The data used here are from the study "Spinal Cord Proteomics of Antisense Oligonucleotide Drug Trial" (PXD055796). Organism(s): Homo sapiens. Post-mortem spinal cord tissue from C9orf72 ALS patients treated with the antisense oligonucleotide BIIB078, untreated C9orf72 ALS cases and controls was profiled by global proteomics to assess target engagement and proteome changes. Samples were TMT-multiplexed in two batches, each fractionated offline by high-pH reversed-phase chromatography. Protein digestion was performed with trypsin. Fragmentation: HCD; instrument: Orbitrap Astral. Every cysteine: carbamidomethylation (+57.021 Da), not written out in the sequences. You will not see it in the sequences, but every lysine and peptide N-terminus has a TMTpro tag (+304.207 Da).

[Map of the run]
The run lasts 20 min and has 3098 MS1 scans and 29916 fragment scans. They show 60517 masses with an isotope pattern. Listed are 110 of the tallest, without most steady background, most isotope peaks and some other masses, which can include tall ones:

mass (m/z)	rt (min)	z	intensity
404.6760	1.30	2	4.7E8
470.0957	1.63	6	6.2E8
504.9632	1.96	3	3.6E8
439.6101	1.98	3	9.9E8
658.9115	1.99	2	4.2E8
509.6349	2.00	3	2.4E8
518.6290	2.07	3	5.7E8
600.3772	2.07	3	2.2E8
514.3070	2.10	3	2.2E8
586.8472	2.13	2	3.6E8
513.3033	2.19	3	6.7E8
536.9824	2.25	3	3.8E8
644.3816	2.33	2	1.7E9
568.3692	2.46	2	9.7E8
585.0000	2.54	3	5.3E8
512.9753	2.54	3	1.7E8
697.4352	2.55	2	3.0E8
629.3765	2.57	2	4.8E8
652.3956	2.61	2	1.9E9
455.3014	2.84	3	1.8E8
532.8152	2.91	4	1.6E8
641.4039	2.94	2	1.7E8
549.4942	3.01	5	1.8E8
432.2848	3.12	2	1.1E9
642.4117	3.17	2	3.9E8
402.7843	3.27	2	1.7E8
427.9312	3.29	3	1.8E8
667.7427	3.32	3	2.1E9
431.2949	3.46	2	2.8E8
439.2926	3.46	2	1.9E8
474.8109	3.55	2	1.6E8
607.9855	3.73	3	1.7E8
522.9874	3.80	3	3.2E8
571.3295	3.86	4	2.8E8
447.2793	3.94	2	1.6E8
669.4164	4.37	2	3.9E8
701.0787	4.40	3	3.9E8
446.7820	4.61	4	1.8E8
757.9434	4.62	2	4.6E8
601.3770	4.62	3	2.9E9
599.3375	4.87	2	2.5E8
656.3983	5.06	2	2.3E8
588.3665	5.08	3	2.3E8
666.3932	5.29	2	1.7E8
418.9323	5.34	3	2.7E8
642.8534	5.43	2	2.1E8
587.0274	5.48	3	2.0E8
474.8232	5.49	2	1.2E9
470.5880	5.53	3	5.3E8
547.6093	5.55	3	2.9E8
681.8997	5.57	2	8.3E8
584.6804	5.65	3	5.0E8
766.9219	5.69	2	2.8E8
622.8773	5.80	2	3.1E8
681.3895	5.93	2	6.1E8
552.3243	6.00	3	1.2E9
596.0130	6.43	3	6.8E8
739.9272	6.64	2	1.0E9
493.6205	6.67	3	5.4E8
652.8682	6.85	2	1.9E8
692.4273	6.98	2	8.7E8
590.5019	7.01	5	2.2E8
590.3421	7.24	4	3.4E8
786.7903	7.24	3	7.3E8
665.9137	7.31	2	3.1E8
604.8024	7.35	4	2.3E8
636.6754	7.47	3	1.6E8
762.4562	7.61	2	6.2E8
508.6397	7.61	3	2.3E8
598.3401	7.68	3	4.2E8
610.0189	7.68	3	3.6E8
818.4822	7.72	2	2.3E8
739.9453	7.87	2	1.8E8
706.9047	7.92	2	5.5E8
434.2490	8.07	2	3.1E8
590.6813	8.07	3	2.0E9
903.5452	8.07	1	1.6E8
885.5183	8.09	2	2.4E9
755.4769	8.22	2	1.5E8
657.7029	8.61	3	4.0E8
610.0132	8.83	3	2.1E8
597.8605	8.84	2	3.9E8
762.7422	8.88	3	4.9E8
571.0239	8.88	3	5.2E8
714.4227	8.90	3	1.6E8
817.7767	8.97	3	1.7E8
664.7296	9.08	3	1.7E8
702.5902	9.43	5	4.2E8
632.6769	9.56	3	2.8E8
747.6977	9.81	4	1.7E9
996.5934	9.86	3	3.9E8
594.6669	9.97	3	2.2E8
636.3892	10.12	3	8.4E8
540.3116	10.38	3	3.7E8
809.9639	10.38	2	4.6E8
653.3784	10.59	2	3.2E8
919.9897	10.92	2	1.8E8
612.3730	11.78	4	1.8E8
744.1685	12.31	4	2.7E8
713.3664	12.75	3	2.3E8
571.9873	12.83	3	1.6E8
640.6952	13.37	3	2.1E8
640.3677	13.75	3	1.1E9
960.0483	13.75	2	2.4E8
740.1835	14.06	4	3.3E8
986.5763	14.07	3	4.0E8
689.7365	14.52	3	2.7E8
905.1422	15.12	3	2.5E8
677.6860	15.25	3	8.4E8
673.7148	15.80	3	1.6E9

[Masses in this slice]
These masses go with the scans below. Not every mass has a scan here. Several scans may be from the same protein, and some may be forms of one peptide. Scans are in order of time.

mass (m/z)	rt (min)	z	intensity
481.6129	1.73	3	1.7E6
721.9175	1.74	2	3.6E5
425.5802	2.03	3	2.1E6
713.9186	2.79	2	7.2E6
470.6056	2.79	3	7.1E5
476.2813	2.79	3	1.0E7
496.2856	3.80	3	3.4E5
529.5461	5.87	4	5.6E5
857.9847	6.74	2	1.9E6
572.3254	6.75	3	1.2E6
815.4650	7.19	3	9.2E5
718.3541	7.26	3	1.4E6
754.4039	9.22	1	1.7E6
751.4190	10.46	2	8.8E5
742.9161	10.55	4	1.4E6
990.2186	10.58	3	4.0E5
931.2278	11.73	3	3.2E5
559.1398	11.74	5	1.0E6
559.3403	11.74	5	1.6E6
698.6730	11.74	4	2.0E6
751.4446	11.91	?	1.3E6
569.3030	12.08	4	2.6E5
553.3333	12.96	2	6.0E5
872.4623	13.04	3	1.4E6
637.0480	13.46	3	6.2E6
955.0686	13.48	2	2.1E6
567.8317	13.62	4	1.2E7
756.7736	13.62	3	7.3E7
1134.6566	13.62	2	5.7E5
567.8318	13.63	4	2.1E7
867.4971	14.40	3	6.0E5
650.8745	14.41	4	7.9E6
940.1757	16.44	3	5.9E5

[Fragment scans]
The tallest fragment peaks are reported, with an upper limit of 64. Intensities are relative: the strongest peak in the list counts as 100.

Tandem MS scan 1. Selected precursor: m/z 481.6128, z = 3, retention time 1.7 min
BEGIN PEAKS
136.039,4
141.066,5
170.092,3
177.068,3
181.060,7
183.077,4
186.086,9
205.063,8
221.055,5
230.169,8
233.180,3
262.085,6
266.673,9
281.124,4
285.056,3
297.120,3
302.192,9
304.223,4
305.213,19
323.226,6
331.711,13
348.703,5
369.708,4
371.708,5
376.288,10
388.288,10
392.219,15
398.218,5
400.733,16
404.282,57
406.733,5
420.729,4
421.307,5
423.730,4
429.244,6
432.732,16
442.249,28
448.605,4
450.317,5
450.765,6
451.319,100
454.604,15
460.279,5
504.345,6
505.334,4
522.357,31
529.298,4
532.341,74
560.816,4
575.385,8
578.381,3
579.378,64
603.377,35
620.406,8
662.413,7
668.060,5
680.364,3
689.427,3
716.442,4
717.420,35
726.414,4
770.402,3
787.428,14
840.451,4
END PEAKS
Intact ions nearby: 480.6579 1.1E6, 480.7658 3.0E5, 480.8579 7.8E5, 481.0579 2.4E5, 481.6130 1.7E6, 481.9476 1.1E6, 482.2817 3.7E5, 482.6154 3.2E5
Putative IDs:
1. VQANM(+15.99)GAK - near certain
Fragment matches: y1 +K (451.319), y2 +A (522.357), y3 +G (579.378), y4 +M(+15.99) (726.414), y5 +N (840.451), y5^2 (420.729), b1 +V (404.282), b2 +Q (532.341), b3 +A (603.377), b4 +N (717.420), y2-17 (505.334), y4-64 (662.413), a1 (376.288), a2 (504.345), a3 (575.385), a4 (689.427), p-64^3 (460.279), int M(+15.99)G-28 (177.068), int AN (186.086), int M(+15.99)G (205.063), int NM(+15.99) (262.085), tag ion (305.213)

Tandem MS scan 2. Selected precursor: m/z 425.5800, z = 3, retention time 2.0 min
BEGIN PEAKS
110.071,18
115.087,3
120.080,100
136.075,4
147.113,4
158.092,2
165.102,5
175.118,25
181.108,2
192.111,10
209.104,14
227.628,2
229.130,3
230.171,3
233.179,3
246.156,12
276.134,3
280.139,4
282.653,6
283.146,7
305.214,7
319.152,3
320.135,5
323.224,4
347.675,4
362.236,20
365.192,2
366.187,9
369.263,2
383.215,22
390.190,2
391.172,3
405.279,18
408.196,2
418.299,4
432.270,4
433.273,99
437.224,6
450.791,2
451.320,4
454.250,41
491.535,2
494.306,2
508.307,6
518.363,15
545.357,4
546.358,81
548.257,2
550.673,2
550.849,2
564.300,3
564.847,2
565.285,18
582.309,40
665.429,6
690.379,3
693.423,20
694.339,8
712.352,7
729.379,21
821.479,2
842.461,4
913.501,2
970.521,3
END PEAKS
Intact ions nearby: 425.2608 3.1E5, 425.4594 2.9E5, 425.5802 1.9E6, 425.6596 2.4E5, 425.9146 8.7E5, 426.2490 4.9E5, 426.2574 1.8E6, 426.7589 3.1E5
Putative IDs:
1. GALFQAHAR - near certain
Fragment matches: y1 +R (175.118), y2 +A (246.156), y3 +H (383.215), y3^2 (192.111), y4 +A (454.250), y4^2 (227.628), y5 +Q (582.309), y6 +F (729.379), y6^2 (365.192), y7 +L (842.461), y8 +A (913.501), b1 +G (362.236), b2 +A (433.273), b3 +L (546.358), b4 +F (693.423), b5 +Q (821.479), y1-17 (158.092), y2-17 (229.130), y3-17 (366.187), y4-17 (437.224), y5-17 (565.285), y5-17^2 (283.146), y6-17 (712.352), a2 (405.279), a3 (518.363), a4 (665.429), int AH-28 (181.108), int AH (209.104), int FQ (276.134), int AHA (280.139), int QAHA (408.196), imm H (110.071), imm F (120.080), tag ion (305.214)

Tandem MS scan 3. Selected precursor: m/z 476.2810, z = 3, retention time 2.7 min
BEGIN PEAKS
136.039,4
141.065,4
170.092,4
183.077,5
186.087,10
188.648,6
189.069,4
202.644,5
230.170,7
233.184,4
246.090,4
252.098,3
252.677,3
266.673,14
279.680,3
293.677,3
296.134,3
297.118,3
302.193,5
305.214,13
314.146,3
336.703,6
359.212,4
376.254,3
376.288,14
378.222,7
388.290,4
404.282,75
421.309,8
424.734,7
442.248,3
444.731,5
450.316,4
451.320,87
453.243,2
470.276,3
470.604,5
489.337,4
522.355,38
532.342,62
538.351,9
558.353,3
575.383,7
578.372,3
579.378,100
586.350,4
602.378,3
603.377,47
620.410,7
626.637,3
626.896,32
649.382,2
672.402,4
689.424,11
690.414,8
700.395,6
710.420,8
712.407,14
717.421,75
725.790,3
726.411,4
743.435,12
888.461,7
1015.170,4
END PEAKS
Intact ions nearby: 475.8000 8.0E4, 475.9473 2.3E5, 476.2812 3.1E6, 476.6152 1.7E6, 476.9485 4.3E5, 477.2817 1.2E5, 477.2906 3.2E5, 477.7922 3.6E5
Relative to scan 1, the neutral mass is about 16.00 Da lighter. Shared peaks include that scan's b1, b2, b3, b4, y1, y2 and y3. Shifted by that mass: that scan's y4 to 710.420.
Putative IDs:
1. VQANMGAK - near certain
Fragment matches: y1 +K (451.320), y2 +A (522.355), y3 +G (579.378), y4 +M (710.420), b1 +V (404.282), b2 +Q (532.342), b3 +A (603.377), b4 +N (717.421), b3-17 (586.350), b4-17 (700.395), b6-17 (888.461), a1 (376.288), a3 (575.383), a4 (689.424), p-18^3 (470.276), p-17^3 (470.604), int AN (186.087), int MG (189.069), int NM (246.090), int QAN (314.146), tag ion (305.214)

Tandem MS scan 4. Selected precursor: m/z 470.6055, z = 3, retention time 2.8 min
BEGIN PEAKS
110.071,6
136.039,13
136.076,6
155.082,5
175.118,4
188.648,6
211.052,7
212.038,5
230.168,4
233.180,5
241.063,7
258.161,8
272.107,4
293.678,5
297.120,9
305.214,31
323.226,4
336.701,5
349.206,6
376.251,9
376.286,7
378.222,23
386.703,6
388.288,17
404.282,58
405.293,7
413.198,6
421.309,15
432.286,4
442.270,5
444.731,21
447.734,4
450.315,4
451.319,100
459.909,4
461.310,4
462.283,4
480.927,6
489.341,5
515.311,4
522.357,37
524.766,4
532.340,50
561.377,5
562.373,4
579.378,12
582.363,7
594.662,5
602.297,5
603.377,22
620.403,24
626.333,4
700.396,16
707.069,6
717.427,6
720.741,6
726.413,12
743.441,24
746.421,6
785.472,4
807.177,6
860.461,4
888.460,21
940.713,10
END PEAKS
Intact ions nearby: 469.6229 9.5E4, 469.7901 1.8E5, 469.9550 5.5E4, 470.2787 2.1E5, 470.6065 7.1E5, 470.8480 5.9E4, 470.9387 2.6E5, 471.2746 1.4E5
Putative IDs: not identified

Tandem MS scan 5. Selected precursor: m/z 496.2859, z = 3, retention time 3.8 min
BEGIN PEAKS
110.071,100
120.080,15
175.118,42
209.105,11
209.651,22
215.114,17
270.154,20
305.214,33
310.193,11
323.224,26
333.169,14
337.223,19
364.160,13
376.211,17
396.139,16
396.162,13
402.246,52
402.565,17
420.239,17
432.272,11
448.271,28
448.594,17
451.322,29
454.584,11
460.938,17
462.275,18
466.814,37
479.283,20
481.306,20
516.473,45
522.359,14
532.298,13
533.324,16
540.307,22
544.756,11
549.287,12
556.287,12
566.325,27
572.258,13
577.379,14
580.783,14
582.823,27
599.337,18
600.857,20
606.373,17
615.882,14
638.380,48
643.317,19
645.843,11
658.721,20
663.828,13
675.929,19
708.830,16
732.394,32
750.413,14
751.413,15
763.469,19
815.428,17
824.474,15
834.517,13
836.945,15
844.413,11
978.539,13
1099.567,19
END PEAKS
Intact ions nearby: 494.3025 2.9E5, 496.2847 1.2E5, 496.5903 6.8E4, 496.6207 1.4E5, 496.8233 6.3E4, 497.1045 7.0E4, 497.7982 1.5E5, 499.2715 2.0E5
Putative IDs:
1. GFGPSVVHAVGR - near certain
Fragment matches: y1 +R (175.118), y4 +AVG (402.246), y5^2 +H (270.154), y6 +V (638.380), y8 +SV (824.474), y10 +GP (978.539), b3 +GFG (566.325), b5 +PS (750.413), y2-17 (215.114), b5-18 (732.394), a2 (481.306), imm H (110.071), imm F (120.080), tag ion (305.214)

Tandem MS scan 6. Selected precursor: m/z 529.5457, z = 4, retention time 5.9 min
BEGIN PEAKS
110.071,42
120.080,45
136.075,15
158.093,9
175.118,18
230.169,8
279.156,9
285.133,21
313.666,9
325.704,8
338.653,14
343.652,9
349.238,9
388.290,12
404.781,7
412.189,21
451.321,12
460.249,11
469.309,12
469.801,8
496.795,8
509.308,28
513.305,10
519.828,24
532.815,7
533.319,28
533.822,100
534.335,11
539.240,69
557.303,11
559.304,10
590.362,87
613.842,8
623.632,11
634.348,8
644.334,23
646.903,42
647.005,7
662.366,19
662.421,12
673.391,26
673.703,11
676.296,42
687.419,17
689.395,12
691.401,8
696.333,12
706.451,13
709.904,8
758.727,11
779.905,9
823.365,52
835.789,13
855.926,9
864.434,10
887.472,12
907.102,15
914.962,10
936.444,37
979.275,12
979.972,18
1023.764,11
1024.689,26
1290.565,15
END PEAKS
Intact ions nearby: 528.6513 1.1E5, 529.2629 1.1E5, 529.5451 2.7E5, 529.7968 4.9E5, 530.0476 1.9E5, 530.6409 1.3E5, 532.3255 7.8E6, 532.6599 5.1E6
Putative IDs:
1. AKEELIFHCGFR - near certain
Fragment matches: y1 +R (175.118), y4 +CGF (539.240), y5 +H (676.296), y5^2 (338.653), y6 +F (823.365), y6^2 (412.189), y7 +I (936.444), b2^2 +AK (404.781), b3^2 +E (469.309), b4^2 +E (533.822), b5^2 +L (590.362), b6^2 +I (646.903), y1-17 (158.093), int FH (285.133), imm H (110.071), imm F (120.080)

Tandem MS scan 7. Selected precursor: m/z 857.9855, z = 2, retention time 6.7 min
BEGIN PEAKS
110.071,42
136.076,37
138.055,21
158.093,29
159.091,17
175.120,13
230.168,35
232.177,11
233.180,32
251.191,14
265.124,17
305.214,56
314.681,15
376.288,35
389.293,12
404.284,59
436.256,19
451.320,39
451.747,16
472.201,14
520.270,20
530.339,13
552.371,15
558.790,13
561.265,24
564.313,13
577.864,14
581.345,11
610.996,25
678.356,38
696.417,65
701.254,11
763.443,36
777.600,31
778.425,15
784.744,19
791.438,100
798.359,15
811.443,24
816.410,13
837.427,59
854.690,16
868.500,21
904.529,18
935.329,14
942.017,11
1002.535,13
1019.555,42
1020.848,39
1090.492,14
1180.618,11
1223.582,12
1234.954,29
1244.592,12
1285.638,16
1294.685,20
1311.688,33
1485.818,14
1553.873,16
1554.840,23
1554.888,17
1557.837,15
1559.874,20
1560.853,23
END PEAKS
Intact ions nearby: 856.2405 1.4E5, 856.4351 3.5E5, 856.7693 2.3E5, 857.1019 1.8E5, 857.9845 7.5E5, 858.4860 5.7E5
Putative IDs:
1. VCNLIDSGTK - near certain
Fragment matches: y1 +K (451.320), y2 +T (552.371), y4 +SG (696.417), y5 +D (811.443), y9 (1311.688), b1 +V (404.284), b2 +C (564.313), b3 +N (678.356), b4 +L (791.438), b5 +I (904.529), b6 +D (1019.555), y9-17 (1294.685), b6-17 (1002.535), a1 (376.288), a4 (763.443), tag ion (305.214)

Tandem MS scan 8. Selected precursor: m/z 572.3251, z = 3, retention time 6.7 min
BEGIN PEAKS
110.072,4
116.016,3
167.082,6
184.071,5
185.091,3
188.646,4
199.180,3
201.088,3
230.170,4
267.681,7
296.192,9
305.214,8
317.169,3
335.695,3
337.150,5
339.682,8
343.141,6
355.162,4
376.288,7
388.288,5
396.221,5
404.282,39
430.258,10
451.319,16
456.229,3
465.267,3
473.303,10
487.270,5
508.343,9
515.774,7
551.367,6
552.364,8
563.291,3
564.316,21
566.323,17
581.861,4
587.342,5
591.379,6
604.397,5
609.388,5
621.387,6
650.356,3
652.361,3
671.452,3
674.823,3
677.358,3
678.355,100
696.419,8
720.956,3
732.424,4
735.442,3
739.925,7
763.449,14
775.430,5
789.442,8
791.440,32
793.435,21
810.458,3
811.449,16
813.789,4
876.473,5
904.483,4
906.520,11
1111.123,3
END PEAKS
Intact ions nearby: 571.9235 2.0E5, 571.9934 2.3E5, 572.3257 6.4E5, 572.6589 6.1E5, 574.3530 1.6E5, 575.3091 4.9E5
The same neutral mass as scan 7, at another charge and at about the same time. Recurring here: scan 7's b1, b2, b3, b4, y1, y2, y4 and y5.
Putative IDs:
1. VCNLIDSGTK - near certain
Fragment matches: y1 +K (451.319), y2 +T (552.364), y3 +G (609.388), y4 +S (696.419), y5 +D (811.449), b1 +V (404.282), b2 +C (564.316), b3 +N (678.355), b4 +L (791.440), y2-18^2 (267.681), y3-18 (591.379), y3-18^2 (296.192), y5-18 (793.435), y6-18 (906.520), a1 (376.288), a3 (650.356), a4 (763.449), p-18^3 (566.323), tag ion (305.214)

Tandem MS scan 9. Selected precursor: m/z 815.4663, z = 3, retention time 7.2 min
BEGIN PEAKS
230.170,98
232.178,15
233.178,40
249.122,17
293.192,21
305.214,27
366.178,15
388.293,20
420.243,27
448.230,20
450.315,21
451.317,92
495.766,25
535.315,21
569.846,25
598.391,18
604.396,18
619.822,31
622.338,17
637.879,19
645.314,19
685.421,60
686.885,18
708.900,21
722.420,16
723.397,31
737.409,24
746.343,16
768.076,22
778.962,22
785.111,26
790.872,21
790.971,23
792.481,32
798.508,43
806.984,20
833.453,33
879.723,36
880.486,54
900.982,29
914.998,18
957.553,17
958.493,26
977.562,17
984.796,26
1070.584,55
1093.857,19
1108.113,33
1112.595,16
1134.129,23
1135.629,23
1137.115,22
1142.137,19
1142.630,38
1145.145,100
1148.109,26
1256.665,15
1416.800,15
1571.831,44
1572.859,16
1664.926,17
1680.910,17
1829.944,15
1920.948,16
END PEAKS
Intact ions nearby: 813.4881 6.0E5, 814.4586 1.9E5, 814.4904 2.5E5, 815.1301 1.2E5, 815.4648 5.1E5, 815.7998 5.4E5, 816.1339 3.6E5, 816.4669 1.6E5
Putative IDs:
1. TESTFKNTEISFK - near certain
Fragment matches: y1 +K (451.317), y2 +F (598.391), y3 +S (685.421), y4 +I (798.508), y7 +NTE (1142.630), b2 +TE (535.315), b3 +S (622.338), b4 +T (723.397), b7 +FKN (1416.800), b7^2 (708.900), b10^2 +TEI (880.486), y8-18^2 (778.962), b11-17 (1829.944), b11-18^2 (914.998), tag ion (305.214)

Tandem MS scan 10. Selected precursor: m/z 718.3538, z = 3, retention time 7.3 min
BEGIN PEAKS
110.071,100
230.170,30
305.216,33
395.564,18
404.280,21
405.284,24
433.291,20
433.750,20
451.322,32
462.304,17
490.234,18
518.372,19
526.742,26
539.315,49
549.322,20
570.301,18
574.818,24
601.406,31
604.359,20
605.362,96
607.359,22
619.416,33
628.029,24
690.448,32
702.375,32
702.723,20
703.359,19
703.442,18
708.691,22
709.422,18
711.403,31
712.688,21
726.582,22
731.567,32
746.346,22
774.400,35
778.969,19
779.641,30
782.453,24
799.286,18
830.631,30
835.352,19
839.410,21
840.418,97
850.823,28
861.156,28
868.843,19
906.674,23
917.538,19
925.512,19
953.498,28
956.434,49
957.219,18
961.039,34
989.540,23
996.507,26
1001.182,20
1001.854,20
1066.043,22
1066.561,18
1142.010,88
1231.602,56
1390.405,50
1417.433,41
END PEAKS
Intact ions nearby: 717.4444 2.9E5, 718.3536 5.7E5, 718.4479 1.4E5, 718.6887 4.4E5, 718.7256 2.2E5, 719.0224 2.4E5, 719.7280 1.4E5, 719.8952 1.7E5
Putative IDs:
1. AYWDIMISNHQNSNR - very likely
Fragment matches: y4 (490.234), y8 (956.434), b2 +AY (539.315), b4 +WD (840.418), b5 +I (953.498), y9-17^2 (526.742), a5 (925.512), p-17^3 (712.688), imm H (110.071), tag ion (305.216)

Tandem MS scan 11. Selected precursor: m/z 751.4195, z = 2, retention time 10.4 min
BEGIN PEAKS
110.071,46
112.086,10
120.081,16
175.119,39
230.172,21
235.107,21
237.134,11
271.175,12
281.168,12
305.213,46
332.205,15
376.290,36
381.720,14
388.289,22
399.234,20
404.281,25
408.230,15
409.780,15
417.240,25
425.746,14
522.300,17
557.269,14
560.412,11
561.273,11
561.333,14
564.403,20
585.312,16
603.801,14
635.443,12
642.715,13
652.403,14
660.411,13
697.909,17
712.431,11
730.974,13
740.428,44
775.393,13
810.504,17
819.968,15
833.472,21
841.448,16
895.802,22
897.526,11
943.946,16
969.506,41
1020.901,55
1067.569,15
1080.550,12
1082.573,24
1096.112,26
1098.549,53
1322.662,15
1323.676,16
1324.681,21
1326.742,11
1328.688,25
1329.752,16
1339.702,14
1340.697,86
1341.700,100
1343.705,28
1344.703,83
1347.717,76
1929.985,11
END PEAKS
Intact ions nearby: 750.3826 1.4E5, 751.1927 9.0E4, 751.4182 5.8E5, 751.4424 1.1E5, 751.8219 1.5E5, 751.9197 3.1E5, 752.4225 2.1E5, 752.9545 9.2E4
Putative IDs:
1. VEQTAFSFLR - near certain
Fragment matches: y1 +R (175.119), y4 +SFL (522.300), y7 +TAF (841.448), y8 +Q (969.506), y9 +E (1098.549), b1 +V (404.281), b5 (833.472), b7 +FS (1067.569), y2-17 (271.175), y9-18 (1080.550), a1 (376.290), imm R-17 (112.086), imm F (120.081), tag ion (305.213)

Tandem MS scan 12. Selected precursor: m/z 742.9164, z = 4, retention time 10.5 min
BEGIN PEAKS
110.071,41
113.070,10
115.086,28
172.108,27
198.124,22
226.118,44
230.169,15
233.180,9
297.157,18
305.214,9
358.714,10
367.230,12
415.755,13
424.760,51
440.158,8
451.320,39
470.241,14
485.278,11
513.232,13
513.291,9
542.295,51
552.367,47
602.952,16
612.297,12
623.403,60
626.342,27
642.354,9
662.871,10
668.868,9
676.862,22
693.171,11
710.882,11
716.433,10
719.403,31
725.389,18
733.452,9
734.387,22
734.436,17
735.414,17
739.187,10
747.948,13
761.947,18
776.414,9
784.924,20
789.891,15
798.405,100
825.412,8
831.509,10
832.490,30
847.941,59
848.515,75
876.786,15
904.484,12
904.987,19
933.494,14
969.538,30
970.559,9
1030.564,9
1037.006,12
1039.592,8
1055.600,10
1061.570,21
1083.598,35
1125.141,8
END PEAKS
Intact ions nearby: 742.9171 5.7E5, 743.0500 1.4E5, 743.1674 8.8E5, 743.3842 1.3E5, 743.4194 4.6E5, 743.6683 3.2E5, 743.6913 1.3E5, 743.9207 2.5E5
Putative IDs:
1. WIDIHNPATNEVIGR(+0.98)VPQATK - near certain
Fragment matches: y1 +K (451.320), y2 +T (552.367), y3 +A (623.403), y5 +PQ (848.515), y5^2 (424.760), b3 +WID (719.403), b4 +I (832.490), b5 +H (969.538), b5^2 (485.278), b6 +N (1083.598), b6^2 (542.295), b8^2 +PA (626.342), b9^2 +T (676.862), b11^2 +NE (798.405), b12^2 +V (847.941), b13^2 +I (904.484), y4-18 (733.452), y4-17 (734.436), y4-18^2 (367.230), y5-18^2 (415.755), b11-17^2 (789.891), int PQ-28 (198.124), int PQ (226.118), int PQA (297.157), int PATNE (513.232), int PATNEV (612.297), imm H (110.071), tag ion (305.214), b13^2 M+1 (904.987)

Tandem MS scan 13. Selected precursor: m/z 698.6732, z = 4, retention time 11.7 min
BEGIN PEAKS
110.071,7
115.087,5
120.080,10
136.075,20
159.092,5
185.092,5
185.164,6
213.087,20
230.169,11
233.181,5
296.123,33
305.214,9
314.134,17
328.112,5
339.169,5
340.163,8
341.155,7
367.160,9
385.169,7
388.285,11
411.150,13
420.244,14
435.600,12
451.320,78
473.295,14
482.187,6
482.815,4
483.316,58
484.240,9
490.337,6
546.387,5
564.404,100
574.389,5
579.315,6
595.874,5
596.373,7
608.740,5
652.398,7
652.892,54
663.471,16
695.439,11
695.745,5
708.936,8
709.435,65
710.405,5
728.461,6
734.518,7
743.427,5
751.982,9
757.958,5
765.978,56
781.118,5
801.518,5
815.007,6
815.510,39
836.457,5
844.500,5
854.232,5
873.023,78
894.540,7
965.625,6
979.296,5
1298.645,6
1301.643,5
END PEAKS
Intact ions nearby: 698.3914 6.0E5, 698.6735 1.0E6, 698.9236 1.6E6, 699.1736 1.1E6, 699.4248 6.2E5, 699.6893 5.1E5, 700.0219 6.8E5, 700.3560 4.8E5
Putative IDs:
1. DIKPQNLLVDPDTAVLK - near certain
Fragment matches: y1 +K (451.320), y2 +L (564.404), y3 +V (663.471), b1 +D (420.244), b3 +IK (965.625), b3^2 (483.316), b5^2 +PQ (595.874), b6^2 +N (652.892), b7^2 +L (709.435), b8^2 +L (765.978), b9^2 +V (815.510), b10^2 +D (873.023), int DP-28 (185.092), int DP (213.087), int PDT-18 (296.123), int PDT (314.134), int DPD (328.112), int PQN (340.163), int PDTA (385.169), int PDTAV (484.240), tag ion (305.214)

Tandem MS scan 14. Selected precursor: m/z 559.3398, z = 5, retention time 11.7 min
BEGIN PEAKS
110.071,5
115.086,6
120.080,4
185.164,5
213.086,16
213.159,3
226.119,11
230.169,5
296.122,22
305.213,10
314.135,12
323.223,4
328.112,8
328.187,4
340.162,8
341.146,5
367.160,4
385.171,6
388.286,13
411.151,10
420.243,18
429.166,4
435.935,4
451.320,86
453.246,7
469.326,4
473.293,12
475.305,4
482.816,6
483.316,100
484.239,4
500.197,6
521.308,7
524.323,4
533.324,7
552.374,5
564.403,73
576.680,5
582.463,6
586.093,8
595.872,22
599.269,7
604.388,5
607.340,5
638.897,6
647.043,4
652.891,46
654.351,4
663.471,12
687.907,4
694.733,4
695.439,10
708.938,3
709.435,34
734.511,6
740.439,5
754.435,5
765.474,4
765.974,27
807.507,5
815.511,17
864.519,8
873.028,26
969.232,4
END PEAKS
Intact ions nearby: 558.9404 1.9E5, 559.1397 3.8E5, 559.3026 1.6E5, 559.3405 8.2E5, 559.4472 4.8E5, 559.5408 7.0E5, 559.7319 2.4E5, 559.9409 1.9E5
Putative IDs:
1. DIKPQNLLVDPDTAVLK picked at isotope +1 - near certain
Fragment matches: y1 +K (451.320), y2 +L (564.403), y3 +V (663.471), y4 +A (734.511), y7^2 +PDT (524.323), y10^2 +LVD (687.907), b1 +D (420.243), b2 +I (533.324), b3^2 +K (483.316), b5^2 +PQ (595.872), b6^2 +N (652.891), b7^2 +L (709.435), b8^2 +L (765.974), b9^2 +V (815.511), b10^2 +D (873.028), b10-17^2 (864.519), int LV-28 (185.164), int DP (213.086), int LV (213.159), int PQ (226.119), int PDT-18 (296.122), int PDT (314.135), int DPD (328.112), int LVD (328.187), int PQN (340.162), int PDTA (385.171), int PQNL (453.246), int PDTAV (484.239), tag ion (305.213)

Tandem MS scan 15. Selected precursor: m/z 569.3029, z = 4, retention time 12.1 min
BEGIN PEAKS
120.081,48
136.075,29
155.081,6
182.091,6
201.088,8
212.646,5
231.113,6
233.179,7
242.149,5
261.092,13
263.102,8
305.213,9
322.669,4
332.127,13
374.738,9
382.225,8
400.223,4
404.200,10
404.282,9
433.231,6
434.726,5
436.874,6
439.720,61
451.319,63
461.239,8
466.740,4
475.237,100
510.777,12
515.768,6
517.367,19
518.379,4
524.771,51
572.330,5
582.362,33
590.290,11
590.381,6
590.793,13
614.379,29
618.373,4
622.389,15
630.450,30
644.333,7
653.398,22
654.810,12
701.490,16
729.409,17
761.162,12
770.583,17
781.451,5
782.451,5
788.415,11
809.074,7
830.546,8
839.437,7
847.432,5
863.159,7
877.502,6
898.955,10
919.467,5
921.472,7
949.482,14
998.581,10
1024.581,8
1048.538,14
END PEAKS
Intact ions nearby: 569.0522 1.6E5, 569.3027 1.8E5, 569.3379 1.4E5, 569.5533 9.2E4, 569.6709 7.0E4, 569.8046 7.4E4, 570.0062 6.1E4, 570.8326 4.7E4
Putative IDs:
1. HSDYAAVMEALQAMK picked at isotope +1 - near certain
Fragment matches: y1 +K (451.319), y2 +M (582.362), y3 +A (653.398), y4 +Q (781.451), b3 +HSD (644.333), b3^2 (322.669), b4^2 +Y (404.200), b5^2 +A (439.720), b6 +A (949.482), b6^2 (475.237), b7 +V (1048.538), b7^2 (524.771), b8^2 +M (590.290), b9^2 +E (654.810), y5-17 (877.502), b7-18^2 (515.768), a6 (921.472), int EA (201.088), int LQ (242.149), int ME (261.092), int MEA (332.127), imm Y (136.075), tag ion (305.213), b8^2 M+1 (590.793), y4 M+1 (782.451)

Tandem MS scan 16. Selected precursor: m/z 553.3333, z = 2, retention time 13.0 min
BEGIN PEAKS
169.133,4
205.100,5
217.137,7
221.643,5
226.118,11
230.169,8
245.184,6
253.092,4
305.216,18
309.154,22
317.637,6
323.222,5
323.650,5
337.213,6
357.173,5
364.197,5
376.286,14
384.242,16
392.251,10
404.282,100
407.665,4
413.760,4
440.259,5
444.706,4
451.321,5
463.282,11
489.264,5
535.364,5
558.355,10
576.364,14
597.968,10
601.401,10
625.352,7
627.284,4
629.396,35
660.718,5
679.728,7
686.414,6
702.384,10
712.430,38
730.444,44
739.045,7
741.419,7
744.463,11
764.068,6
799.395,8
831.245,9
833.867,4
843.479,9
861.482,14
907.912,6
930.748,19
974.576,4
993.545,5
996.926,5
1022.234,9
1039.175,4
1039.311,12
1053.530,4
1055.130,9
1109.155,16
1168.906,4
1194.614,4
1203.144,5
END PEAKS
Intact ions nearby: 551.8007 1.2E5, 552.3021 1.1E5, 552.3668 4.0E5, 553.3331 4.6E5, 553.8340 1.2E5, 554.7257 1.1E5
Putative IDs:
1. VPGATMLL - near certain
Fragment matches: y2 +LL (245.184), y7 (702.384), b1 +V (404.282), b3 +PG (558.355), b4 +A (629.396), b5 +T (730.444), b6 +M (861.482), b7 +L (974.576), b5-18 (712.430), b6-18 (843.479), a1 (376.286), a4 (601.401), int PGA (226.118), tag ion (305.216)

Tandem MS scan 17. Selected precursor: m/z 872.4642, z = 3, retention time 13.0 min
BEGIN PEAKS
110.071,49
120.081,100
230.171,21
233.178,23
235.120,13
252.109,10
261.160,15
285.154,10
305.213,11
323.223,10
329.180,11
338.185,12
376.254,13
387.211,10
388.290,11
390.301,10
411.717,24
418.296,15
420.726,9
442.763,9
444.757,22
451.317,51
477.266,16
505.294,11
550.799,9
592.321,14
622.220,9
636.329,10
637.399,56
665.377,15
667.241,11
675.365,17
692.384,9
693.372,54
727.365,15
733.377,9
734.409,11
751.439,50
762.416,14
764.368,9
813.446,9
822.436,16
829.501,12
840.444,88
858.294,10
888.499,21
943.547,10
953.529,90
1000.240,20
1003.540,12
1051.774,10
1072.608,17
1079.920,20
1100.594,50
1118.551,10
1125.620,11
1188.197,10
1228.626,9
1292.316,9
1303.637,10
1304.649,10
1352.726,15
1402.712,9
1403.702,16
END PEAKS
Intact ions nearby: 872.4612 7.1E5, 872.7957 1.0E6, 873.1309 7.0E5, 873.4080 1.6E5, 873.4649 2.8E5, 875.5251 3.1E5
Putative IDs:
1. AESTFLFLVGQDDHNWK - near certain
Fragment matches: y1 +K (451.317), y2 +W (637.399), y3 +N (751.439), y4 +H (888.499), y4^2 (444.757), y5 +D (1003.540), y6 +D (1118.551), y8 +GQ (1303.637), y9 +V (1402.712), b1 +A (376.254), b2 +E (505.294), b3 +S (592.321), b4 +T (693.372), b5 +F (840.444), b6 +L (953.529), b7 +F (1100.594), y3-17 (734.409), y7-18 (1228.626), b4-18 (675.365), b5-18 (822.436), a4 (665.377), int HN (252.109), int FL (261.160), int VGQ (285.154), imm H (110.071), imm F (120.081), tag ion (305.213), y8 M+1 (1304.649)

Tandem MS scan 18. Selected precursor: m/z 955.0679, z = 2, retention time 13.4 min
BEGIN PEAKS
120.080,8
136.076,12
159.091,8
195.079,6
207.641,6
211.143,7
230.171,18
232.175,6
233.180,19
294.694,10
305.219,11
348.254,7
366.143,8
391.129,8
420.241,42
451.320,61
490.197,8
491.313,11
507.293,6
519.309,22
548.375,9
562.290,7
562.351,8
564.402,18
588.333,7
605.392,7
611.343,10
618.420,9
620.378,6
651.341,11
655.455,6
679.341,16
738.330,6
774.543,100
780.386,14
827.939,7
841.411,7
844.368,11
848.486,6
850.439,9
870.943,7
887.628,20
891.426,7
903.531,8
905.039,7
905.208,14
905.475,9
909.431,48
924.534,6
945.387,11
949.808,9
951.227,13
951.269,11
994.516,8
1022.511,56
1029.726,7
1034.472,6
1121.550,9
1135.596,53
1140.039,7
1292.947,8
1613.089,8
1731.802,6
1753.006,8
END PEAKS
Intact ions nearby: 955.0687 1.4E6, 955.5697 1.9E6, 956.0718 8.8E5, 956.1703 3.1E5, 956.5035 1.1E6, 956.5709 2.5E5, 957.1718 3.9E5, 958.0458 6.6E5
Putative IDs:
1. DVCTELLPLIK - near certain
Fragment matches: y1 +K (451.320), y2 +I (564.402), y4 +PL (774.543), y5 +L (887.628), b1 +D (420.241), b2 +V (519.309), b3 +C (679.341), b4 +T (780.386), b5 +E (909.431), b6 +L (1022.511), b7 +L (1135.596), b5-18 (891.426), a2 (491.313), a3 (651.341), a6 (994.516), int LP (211.143), int CTE (391.129), int VCTE (490.197)

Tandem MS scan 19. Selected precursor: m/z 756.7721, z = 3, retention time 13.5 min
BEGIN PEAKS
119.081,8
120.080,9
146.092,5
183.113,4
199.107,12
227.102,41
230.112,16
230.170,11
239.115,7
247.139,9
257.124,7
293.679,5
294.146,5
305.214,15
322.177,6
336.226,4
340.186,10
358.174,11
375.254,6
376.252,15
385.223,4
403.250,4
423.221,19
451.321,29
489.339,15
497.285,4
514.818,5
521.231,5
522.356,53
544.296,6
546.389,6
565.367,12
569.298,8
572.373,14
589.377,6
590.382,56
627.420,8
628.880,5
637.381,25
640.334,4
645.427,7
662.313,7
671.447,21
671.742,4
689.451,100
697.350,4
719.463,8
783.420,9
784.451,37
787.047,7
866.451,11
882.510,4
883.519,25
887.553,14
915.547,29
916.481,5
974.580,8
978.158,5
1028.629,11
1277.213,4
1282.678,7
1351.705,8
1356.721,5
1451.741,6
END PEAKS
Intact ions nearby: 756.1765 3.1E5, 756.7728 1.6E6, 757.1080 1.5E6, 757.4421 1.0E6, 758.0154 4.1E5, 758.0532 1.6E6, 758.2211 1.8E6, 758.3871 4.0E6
Putative IDs:
1. ALTVPELTQQVFDAK - near certain
Fragment matches: y1 +K (451.321), y2 +A (522.356), y3 +D (637.381), y4 +F (784.451), y5 +V (883.519), b1 +A (376.252), b2 +L (489.339), b3 +T (590.382), b4 +V (689.451), b6 +PE (915.547), b7 +L (1028.629), y6-18^2 (497.285), b3-18 (572.373), a6 (887.553), int PE-28 (199.107), int PE (227.102), int TQ (230.112), int QQ (257.124), int PEL-18 (322.177), int PEL (340.186), int TQQ (358.174), int PELTQQ (697.350), imm F (120.080), tag ion (305.214)

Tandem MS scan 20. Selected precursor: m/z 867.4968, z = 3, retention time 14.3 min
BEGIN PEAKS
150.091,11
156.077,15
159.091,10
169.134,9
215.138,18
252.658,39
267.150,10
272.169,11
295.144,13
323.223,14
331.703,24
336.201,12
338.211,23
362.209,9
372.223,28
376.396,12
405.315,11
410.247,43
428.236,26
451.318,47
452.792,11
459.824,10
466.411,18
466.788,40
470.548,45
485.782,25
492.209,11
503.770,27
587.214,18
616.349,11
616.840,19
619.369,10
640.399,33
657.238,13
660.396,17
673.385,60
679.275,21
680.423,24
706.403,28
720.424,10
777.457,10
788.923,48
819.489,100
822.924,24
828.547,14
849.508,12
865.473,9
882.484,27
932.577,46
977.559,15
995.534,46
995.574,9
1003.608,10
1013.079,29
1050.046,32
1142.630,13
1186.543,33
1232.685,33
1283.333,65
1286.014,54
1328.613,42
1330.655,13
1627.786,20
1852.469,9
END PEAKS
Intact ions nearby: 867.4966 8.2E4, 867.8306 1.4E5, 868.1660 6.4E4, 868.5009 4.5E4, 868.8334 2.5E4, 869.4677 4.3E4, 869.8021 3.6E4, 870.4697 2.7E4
Putative IDs:
1. QATTIIADNIIFLSDQTK - near certain
Fragment matches: y1 +K (451.318), y3 +QT (680.423), y5 +SD (882.484), y6 +L (995.574), y7 +F (1142.630), b4 (706.403), b5 +I (819.489), b6 +I (932.577), b7 +A (1003.608), b9 +DN (1232.685), y6-18 (977.559)

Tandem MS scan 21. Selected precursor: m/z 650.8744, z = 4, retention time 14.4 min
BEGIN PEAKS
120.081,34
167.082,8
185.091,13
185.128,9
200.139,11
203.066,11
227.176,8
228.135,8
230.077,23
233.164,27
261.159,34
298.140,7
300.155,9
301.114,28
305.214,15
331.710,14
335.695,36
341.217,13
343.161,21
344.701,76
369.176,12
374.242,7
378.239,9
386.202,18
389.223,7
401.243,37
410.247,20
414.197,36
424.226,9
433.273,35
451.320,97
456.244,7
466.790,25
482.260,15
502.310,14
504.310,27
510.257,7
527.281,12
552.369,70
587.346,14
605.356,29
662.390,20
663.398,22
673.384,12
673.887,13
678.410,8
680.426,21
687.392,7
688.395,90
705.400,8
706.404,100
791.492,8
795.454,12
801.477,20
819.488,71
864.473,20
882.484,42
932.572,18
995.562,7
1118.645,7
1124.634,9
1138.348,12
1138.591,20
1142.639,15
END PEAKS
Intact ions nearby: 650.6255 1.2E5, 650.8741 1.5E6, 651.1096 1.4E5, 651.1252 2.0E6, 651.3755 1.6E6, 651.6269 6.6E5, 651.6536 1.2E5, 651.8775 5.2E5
The same neutral mass as scan 20, in a different charge state and at about the same time. Recurring here: scan 20's b4, b5, b6, y1, y3, y5, y6 and y7.
Putative IDs:
1. QATTIIADNIIFLSDQTK - near certain
Fragment matches: y1 +K (451.320), y2 +T (552.369), y3 +Q (680.426), y4 +D (795.454), y5 +S (882.484), y6 +L (995.562), y7 +F (1142.639), b1 +Q (433.273), b2 +A (504.310), b3 +T (605.356), b4 +T (706.404), b5 +I (819.488), b6 +I (932.572), b8 +AD (1118.645), y3-17 (663.398), y3-18^2 (331.710), y4-18^2 (389.223), y5-18 (864.473), y7-18 (1124.634), b3-18 (587.346), b4-18 (688.395), b5-18 (801.477), a4 (678.410), a5 (791.492), int IA (185.128), int NI-28 (200.139), int SD (203.066), int II (227.176), int NI (228.135), int DN (230.077), int IF-28 (233.164), int IF (261.159), int IAD (300.155), int ADN (301.114), int NII (341.217), int DNI (343.161), int IIF (374.242), int IADN (414.197), int DNII (456.244), imm F (120.081), tag ion (305.214)

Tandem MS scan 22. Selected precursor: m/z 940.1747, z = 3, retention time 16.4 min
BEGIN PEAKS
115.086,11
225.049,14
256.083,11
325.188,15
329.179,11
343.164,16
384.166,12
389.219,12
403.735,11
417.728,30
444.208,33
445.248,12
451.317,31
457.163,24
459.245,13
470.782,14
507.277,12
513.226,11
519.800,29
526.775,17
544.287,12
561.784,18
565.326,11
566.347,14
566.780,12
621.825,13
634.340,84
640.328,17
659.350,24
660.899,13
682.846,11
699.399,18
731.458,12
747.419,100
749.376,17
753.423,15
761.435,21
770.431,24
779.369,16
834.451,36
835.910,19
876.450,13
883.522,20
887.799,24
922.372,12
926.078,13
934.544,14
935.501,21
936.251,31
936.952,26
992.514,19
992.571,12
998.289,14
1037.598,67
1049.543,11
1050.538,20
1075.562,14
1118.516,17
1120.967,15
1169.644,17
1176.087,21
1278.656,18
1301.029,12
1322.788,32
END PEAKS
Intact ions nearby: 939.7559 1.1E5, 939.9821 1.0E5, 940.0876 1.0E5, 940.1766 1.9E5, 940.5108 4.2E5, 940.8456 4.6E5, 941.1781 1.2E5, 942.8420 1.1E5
Putative IDs:
1. EEALSTGGLDLIFMPGLGFDK - near certain
Fragment matches: y1 +K (451.317), y2 +D (566.347), y4 +GF (770.431), y5 +L (883.522), y6^2 +G (470.782), y7 +P (1037.598), b3 +EEA (634.340), b4 +L (747.419), b5 +S (834.451), b6 +T (935.501), b7 +G (992.514), b8 +G (1049.543), y4-17 (753.423), int PGLG (325.188), int TGGL (329.179)

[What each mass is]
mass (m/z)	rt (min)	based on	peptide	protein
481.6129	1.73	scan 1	VQANM(+15.99)GAK	ALDH6A1
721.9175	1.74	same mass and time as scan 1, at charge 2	VQANM(+15.99)GAK	ALDH6A1
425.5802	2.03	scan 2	GALFQAHAR	ACOT2 (or a close relative)
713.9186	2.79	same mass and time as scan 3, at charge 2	VQANMGAK	ALDH6A1
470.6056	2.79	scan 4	unlabelled	-
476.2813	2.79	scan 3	VQANMGAK	ALDH6A1
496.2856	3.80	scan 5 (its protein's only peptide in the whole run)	GFGPSVVHAVGR	PREX2 (rests on one peptide)
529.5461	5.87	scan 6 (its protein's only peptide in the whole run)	AKEELIFHCGFR	TSR1 (rests on one peptide)
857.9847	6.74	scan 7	VCNLIDSGTK	ALDH6A1
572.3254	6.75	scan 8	VCNLIDSGTK	ALDH6A1
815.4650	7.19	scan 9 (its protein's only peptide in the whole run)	TESTFKNTEISFK	PMP2 (rests on one peptide)
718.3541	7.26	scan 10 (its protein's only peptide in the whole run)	AYWDIMISNHQNSNR	SAA4 (rests on one peptide)
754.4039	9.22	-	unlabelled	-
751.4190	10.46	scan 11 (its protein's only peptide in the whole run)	VEQTAFSFLR	LRRC8D (rests on one peptide)
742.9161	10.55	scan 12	WIDIHNPATNEVIGR(+0.98)VPQATK	ALDH6A1
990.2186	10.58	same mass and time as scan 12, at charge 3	WIDIHNPATNEVIGR(+0.98)VPQATK	ALDH6A1
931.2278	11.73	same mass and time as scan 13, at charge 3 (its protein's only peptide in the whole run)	DIKPQNLLVDPDTAVLK	GSK3A (rests on one peptide)
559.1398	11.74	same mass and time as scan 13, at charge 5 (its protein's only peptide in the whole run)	DIKPQNLLVDPDTAVLK	GSK3A (rests on one peptide)
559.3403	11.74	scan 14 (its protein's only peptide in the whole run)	DIKPQNLLVDPDTAVLK picked at isotope +1	GSK3A (rests on one peptide)
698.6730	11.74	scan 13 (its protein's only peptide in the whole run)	DIKPQNLLVDPDTAVLK	GSK3A (rests on one peptide)
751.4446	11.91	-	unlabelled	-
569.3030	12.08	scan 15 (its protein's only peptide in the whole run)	HSDYAAVMEALQAMK picked at isotope +1	PREX2 (rests on one peptide)
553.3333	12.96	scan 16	VPGATMLL	ALDH6A1
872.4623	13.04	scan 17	AESTFLFLVGQDDHNWK	ACOT2 (or a close relative)
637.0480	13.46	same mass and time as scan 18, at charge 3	DVCTELLPLIK	CBR1
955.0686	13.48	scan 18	DVCTELLPLIK	CBR1
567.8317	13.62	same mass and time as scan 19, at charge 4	ALTVPELTQQVFDAK	TUBB
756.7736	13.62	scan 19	ALTVPELTQQVFDAK	TUBB
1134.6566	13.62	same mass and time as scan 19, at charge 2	ALTVPELTQQVFDAK	TUBB
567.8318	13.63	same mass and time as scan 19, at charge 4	ALTVPELTQQVFDAK	TUBB
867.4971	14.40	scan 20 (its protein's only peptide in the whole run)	QATTIIADNIIFLSDQTK	SSBP1 (rests on one peptide)
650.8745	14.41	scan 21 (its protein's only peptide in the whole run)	QATTIIADNIIFLSDQTK	SSBP1 (rests on one peptide)
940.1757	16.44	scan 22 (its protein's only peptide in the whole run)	EEALSTGGLDLIFMPGLGFDK	MTHFS (rests on one peptide)

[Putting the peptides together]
- Scans 1, 3, 7, 8, 12 and 16: 4 peptides of Methylmalonate-semialdehyde/malonate-semialdehyde dehydrogenase [acylating], mitochondrial (ALDH6A1, Q02252). These scans cover residues 56-76, 214-221, 280-287 and 367-376 of its 535 residues.
- Scans 2 and 17: 2 peptides of Acyl-coenzyme A thioesterase 2, mitochondrial (ACOT2, P49753). These scans cover residues 105-113 and 376-392 of its 483 residues. Each could also come from a close relative.
- Scans 5 and 15: 2 peptides of Phosphatidylinositol 3,4,5-trisphosphate-dependent Rac exchanger 2 protein (PREX2, Q70Z35). These scans cover residues 191-205 and 693-704 of its 1606 residues.